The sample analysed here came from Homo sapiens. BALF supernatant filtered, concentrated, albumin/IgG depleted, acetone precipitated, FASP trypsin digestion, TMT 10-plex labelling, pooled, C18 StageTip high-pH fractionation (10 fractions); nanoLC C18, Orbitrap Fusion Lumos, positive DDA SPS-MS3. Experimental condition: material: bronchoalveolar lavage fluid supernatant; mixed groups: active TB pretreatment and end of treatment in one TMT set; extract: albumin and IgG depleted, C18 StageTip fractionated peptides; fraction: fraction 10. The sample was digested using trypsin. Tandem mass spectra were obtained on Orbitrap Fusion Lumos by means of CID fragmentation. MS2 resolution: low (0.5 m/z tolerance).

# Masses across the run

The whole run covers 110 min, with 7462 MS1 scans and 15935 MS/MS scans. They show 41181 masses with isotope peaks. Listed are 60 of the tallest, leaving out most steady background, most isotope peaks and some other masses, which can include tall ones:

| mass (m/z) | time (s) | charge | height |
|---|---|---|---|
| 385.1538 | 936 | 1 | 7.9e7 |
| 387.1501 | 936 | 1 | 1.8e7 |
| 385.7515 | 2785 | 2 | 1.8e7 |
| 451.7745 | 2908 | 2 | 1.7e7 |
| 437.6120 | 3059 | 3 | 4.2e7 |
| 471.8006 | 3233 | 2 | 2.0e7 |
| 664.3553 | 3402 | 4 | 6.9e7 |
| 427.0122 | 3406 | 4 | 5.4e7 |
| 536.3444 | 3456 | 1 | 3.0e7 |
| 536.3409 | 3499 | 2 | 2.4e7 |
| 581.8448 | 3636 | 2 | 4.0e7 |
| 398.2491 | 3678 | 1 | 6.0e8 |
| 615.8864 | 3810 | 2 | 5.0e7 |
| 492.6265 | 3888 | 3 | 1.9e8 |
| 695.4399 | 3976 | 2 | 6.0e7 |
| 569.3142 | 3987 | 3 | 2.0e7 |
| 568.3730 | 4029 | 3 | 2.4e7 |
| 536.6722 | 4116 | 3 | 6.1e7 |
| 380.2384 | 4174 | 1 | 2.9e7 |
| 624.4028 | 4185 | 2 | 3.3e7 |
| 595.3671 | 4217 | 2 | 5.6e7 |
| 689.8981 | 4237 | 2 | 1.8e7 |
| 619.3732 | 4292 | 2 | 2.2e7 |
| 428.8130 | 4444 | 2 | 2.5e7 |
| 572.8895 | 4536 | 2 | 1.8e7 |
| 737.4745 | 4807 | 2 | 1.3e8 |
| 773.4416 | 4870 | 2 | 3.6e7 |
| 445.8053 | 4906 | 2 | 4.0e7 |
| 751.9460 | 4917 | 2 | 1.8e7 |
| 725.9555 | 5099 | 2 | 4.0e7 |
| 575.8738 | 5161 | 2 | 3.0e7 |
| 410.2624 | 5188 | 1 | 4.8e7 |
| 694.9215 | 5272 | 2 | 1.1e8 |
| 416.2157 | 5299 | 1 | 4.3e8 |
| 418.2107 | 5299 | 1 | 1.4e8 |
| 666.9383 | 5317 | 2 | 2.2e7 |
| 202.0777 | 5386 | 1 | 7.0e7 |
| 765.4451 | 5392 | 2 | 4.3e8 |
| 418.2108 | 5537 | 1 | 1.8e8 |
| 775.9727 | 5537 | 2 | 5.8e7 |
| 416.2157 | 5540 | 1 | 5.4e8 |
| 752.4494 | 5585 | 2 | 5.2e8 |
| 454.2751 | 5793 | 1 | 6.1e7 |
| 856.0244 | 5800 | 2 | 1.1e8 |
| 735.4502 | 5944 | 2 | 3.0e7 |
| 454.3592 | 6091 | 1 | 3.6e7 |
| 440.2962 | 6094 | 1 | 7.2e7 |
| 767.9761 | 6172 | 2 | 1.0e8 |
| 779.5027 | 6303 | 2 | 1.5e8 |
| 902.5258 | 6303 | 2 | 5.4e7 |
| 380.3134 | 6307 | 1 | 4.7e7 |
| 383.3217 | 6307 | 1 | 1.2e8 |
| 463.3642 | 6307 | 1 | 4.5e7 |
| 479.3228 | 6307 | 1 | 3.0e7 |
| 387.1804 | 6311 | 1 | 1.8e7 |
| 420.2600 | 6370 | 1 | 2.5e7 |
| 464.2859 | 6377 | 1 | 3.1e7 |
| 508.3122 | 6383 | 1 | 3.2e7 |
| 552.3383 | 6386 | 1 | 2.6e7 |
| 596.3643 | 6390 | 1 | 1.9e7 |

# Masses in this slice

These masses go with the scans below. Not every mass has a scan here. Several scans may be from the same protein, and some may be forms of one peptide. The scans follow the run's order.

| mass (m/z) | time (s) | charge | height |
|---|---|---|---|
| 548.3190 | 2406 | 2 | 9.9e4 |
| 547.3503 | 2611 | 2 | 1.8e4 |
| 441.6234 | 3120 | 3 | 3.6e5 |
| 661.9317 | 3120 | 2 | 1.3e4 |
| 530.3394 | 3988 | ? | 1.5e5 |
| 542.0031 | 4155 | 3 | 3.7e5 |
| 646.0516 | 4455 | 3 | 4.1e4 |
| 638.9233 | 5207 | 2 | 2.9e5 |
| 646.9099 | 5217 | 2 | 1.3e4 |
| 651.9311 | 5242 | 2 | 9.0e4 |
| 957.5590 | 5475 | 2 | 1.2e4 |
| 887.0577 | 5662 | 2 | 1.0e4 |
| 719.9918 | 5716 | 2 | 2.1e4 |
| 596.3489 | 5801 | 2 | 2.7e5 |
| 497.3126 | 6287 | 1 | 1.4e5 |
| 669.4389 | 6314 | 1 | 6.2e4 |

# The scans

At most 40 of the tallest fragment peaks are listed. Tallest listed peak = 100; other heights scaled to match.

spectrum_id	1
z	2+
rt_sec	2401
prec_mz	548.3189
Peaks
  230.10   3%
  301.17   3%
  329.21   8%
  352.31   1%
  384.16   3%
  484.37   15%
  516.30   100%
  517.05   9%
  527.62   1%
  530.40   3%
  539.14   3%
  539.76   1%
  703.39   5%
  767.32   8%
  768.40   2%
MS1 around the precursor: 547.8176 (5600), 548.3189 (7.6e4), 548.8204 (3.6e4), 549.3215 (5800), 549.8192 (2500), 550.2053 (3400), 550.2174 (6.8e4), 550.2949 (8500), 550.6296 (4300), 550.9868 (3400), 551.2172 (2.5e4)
ID: not identified

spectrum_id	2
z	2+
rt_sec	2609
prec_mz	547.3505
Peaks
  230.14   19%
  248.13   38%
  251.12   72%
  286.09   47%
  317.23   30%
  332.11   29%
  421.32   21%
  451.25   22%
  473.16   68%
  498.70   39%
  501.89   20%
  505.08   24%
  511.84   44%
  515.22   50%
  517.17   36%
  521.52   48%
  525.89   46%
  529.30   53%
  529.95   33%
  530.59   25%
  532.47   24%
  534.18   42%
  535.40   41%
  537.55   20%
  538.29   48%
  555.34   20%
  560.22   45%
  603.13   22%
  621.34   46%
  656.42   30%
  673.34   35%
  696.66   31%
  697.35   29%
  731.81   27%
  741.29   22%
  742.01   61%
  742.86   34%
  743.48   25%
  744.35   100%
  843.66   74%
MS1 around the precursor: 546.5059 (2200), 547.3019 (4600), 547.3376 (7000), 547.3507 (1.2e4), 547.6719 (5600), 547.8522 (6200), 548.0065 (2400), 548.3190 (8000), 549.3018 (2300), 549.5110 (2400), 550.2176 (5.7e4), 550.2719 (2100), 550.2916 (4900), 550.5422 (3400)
ID: HLVALSPK[TMT6plex], secure
Peak annotations:
744.35 → y5
843.66 → y6
251.12 → b2
473.16 → y2
538.29 → precursor-H2O++
621.34 → b6
560.22 → y3
534.18 → b5
673.34 → y4
332.11 → b3-H2O
603.13 → b6-H2O
421.32 → b4

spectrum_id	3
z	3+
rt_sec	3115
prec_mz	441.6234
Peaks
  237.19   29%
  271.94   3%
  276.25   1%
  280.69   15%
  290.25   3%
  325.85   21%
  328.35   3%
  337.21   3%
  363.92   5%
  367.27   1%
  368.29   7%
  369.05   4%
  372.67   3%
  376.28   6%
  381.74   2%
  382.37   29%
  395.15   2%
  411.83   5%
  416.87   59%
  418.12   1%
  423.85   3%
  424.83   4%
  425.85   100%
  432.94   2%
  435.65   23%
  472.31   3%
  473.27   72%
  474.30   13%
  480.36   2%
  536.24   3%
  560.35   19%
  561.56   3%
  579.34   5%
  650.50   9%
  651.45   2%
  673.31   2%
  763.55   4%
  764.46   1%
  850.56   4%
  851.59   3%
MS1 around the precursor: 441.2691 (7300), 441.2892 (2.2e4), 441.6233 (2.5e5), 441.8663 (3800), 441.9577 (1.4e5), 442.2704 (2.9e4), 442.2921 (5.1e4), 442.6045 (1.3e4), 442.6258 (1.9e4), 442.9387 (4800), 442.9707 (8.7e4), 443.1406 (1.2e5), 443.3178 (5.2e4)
Relative to scan 2, the neutral mass is about 229.16 Da heavier. Recurring here: that scan's y2, y3 and y4. Shifted by that mass: scan 2's b2 to 480.36, b4 to 650.50, b5 to 763.55, b6 to 850.56.
ID: [TMT6plex]-HLVALSPK[TMT6plex], secure
Peak annotations:
425.85 → b6++
473.27 → y2
416.87 → b6-H2O++
382.37 → b5++
237.19 → y2++
435.65 → precursor-H2O+++
325.85 → b4++
560.35 → y3
280.69 → y3++
650.50 → b4
376.28 → y1
579.34 → b3
763.55 → b5
850.56 → b6
290.25 → b3++
372.67 → y5++
337.21 → y4++
851.59 → b6 iso1
673.31 → y4
651.45 → b4 iso1
480.36 → b2
367.27 → b1
764.46 → b5 iso1

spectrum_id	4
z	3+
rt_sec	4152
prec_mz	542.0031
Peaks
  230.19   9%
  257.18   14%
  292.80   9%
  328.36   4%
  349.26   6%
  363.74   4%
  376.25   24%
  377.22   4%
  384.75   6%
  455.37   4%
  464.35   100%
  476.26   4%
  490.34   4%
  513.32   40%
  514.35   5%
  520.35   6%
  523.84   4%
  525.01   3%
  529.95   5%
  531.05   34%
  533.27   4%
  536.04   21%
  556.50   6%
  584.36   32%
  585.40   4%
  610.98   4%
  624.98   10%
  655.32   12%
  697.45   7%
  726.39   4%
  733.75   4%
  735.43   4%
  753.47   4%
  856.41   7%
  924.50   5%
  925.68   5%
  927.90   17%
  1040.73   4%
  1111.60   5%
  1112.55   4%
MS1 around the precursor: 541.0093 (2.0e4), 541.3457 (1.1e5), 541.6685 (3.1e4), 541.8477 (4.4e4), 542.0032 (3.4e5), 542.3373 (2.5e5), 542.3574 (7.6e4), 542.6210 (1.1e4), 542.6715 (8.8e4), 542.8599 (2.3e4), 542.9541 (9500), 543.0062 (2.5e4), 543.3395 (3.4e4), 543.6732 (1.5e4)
ID: [TMT6plex]-QLGVVALNSHK[TMT6plex], probable
Peak annotations:
513.32 → y2
376.25 → y1
536.04 → precursor-H2O+++
257.18 → y2++
624.98 → b10++ or y10-H2O++
697.45 → y4-NH3
556.50 → b9++
1111.60 → b9
514.35 → y2 iso1
363.74 → b5++
377.22 → y1 iso1
726.39 → b5
490.34 → y7-H2O++
1112.55 → b9 iso1

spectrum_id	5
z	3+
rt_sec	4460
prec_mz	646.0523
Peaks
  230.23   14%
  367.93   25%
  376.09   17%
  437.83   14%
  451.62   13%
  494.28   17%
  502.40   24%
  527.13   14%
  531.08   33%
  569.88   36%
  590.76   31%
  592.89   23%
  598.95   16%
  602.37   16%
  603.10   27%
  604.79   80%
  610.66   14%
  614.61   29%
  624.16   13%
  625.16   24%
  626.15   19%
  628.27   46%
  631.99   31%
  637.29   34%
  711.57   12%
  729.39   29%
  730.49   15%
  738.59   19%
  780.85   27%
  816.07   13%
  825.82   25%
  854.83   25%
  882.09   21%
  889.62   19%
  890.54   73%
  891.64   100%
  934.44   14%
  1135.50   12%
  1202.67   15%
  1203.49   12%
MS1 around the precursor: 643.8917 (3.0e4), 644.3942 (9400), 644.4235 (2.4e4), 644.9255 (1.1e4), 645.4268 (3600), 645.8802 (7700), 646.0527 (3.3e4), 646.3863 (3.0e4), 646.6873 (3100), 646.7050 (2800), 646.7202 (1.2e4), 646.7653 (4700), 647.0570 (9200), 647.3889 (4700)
ID: [TMT6plex]-FK[TMT6plex]PATGFPLGSSLR, secure
Peak annotations:
604.79 → b7++
531.08 → b6++
729.39 → y7
780.85 → y13++
367.93 → b2++
502.40 → b5++ or y5-NH3
592.89 → y12-H2O++
730.49 → y7 iso1
1202.67 → y12
816.07 → b12-H2O++
1203.49 → y12 iso1

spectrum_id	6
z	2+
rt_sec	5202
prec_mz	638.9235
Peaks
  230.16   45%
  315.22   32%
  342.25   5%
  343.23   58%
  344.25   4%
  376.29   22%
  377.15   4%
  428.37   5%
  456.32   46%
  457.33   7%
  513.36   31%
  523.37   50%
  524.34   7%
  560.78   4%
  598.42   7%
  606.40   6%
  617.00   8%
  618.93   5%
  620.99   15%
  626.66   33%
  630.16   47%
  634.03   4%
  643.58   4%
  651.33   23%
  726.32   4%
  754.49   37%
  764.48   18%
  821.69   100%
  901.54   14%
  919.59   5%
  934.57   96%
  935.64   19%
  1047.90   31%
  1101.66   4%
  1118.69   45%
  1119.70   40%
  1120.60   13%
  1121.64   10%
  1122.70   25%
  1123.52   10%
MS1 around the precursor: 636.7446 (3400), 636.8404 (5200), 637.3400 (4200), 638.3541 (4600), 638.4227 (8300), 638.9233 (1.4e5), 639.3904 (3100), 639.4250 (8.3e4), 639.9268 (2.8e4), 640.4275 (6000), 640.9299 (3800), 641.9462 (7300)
ID: [TMT6plex]-ILGLQFK[TMT6plex], secure
Peak annotations:
821.69 → y5
934.57 → y6
343.23 → b1
523.37 → y2
630.16 → precursor-H2O++
456.32 → b2
754.49 → b5
315.22 → a1
513.36 → b3
651.33 → y3
376.29 → y1
935.64 → y6 iso1
764.48 → y4
901.54 → b6
598.42 → a4
524.34 → y2 iso1
457.33 → b2 iso1
428.37 → a2
377.15 → y1 iso1

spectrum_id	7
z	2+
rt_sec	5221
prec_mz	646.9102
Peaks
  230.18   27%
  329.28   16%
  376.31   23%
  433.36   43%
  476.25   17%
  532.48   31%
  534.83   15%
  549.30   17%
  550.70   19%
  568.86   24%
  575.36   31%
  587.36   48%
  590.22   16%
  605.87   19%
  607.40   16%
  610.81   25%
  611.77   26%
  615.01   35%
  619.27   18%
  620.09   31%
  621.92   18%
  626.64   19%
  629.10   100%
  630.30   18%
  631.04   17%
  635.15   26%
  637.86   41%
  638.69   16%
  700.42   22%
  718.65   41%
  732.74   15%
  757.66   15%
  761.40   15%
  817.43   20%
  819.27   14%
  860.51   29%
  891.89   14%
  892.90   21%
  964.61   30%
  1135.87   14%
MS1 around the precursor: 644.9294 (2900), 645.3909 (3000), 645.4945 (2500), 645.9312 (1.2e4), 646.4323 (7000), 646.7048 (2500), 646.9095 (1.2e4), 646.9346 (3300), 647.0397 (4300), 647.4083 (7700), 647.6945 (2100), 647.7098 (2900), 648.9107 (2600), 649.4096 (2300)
ID: [TMT6plex]-VFVWVGK[TMT6plex], secure
Peak annotations:
433.36 → y2
637.86 → precursor-H2O++
718.65 → y4
532.48 → y3
575.36 → b3
964.61 → y6
860.51 → b5
376.31 → y1
700.42 → y4-H2O
817.43 → y5
476.25 → b2
329.28 → b1
761.40 → b4

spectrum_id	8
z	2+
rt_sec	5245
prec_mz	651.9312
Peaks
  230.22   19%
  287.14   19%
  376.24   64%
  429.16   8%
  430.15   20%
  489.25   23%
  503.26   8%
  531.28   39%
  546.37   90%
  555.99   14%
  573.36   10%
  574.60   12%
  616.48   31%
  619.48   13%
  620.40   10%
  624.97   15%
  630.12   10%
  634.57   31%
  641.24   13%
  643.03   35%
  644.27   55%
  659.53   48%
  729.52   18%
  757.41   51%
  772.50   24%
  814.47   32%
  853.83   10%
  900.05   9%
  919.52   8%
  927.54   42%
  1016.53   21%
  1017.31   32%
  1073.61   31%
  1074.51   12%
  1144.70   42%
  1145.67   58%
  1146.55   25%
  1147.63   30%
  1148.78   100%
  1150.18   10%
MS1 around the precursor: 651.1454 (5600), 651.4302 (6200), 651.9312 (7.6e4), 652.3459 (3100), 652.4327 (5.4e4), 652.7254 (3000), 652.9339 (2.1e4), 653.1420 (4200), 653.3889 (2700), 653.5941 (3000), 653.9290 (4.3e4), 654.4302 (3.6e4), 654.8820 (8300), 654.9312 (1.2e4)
ID: [TMT6plex]-GPFLLGIK[TMT6plex], secure
Peak annotations:
546.37 → y3
376.24 → y1
644.27 → b4
757.41 → b5
659.53 → y4
927.54 → b7
531.28 → b3
643.03 → precursor-H2O++
814.47 → b6
772.50 → y5
489.25 → y2
1016.53 → y7
287.14 → b1
503.26 → a3
919.52 → y6

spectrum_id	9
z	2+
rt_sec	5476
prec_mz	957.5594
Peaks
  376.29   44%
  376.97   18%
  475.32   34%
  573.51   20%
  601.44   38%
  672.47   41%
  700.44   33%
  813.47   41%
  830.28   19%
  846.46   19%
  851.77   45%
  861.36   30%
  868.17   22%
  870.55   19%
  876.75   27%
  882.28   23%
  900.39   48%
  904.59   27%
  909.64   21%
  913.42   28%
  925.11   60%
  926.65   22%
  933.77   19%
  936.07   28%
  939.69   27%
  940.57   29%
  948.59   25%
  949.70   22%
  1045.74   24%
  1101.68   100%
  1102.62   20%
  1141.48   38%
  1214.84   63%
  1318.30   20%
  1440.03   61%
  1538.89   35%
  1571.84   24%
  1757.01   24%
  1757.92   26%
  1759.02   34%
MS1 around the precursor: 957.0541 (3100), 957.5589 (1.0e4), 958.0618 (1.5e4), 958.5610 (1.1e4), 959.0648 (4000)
ID: [TMT6plex]-LSGNVLSYTFQVK[TMT6plex], secure
Peak annotations:
1101.68 → y7
1214.84 → y8
1440.03 → b11
900.39 → b7
851.77 → y5
376.29 → y1
813.47 → b6
672.47 → a5
601.44 → b4
1538.89 → b12
475.32 → y2
700.44 → b5
948.59 → precursor-H2O++
1045.74 → b8-H2O
1571.84 → y12
573.51 → a4
1102.62 → y7 iso1

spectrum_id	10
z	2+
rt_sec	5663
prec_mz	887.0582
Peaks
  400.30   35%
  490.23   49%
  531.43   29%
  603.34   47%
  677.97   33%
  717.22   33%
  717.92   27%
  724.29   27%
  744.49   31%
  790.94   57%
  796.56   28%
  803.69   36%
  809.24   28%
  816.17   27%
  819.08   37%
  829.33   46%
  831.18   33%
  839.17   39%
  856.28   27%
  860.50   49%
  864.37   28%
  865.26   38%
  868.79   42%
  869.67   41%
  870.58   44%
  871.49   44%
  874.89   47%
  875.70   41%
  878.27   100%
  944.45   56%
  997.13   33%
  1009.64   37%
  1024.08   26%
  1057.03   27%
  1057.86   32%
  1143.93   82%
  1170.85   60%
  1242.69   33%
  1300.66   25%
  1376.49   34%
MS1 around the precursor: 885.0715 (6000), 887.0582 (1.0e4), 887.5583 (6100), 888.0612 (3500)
ID: [TMT6plex]-AVMVSNILLINK[TMT6plex], secure
Peak annotations:
878.27 → precursor-H2O++
1143.93 → y8
944.45 → b7
490.23 → y2
603.34 → y3
829.33 → y5
400.30 → b2
717.22 → b5
1242.69 → y9
531.43 → b3

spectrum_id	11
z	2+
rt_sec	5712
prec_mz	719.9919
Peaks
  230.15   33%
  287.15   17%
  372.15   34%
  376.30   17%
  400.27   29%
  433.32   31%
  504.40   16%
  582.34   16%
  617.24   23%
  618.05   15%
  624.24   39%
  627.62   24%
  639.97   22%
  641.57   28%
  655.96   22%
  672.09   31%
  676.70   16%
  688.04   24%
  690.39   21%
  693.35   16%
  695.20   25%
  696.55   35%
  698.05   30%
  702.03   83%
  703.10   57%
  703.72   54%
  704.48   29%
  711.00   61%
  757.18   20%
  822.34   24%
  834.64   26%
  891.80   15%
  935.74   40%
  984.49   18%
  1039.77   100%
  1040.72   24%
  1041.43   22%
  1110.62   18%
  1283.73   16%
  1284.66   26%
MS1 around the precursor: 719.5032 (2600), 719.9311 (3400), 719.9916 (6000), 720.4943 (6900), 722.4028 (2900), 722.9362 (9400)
ID: [TMT6plex]-GLPLIVLAGK[TMT6plex], secure
Peak annotations:
1039.77 → y8
711.00 → precursor-H2O++
935.74 → b7
372.15 → a2
433.32 → y2
400.27 → b2
1040.72 → y8 iso1
822.34 → b6
617.24 → y4
287.15 → b1
376.30 → y1
582.34 → a4
504.40 → y3

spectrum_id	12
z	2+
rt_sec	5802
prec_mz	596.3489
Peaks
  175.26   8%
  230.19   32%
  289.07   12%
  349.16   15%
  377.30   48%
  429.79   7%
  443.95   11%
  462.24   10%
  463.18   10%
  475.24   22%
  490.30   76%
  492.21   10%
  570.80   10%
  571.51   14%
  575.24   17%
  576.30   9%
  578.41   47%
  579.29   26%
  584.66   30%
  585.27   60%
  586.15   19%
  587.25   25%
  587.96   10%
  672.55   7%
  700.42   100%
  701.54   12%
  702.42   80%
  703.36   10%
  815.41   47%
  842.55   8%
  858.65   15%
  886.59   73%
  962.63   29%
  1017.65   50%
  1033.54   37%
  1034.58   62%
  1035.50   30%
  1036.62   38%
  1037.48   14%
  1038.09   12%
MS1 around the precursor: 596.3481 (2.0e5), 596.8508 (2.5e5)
ID: [TMT6plex]-FLPLWMR, secure
Peak annotations:
700.42 → b4
702.42 → y5
490.30 → b2
886.59 → b5
1017.65 → b6
377.30 → b1
815.41 → y6
475.24 → y3-NH3
349.16 → a1
701.54 → b4 iso1
289.07 → y2-NH3
492.21 → y3
462.24 → a2
703.36 → y5 iso1
175.26 → y1
672.55 → a4

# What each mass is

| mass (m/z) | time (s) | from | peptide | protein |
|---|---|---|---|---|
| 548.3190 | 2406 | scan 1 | unknown | - |
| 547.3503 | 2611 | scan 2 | HLVALSPK[TMT6plex] | SERPINA6 |
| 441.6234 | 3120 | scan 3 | [TMT6plex]-HLVALSPK[TMT6plex] | SERPINA6 |
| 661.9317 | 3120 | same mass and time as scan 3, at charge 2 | [TMT6plex]-HLVALSPK[TMT6plex] | SERPINA6 |
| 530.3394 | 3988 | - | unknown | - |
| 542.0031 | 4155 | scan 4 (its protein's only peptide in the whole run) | [TMT6plex]-QLGVVALNSHK[TMT6plex] | UBN2 (rests on one peptide) |
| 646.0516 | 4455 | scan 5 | [TMT6plex]-FK[TMT6plex]PATGFPLGSSLR | MUC4 |
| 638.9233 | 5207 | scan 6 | [TMT6plex]-ILGLQFK[TMT6plex] | NCF2 |
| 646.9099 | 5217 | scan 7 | [TMT6plex]-VFVWVGK[TMT6plex] | GSN |
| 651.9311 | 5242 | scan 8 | [TMT6plex]-GPFLLGIK[TMT6plex] | ACO1 |
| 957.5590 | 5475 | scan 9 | [TMT6plex]-LSGNVLSYTFQVK[TMT6plex] | C7 |
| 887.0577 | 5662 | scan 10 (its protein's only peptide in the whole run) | [TMT6plex]-AVMVSNILLINK[TMT6plex] | GDA (rests on one peptide) |
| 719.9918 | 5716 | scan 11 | [TMT6plex]-GLPLIVLAGK[TMT6plex] | ACO1 |
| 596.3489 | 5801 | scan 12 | [TMT6plex]-FLPLWMR | SLC34A2 |
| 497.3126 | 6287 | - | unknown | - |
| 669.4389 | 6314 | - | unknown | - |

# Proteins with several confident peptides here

- Scans 8 and 11: 2 peptides of Cytoplasmic aconitate hydratase (ACO1, P21399). These scans cover residues 763-772 and 786-793 of its 889 residues.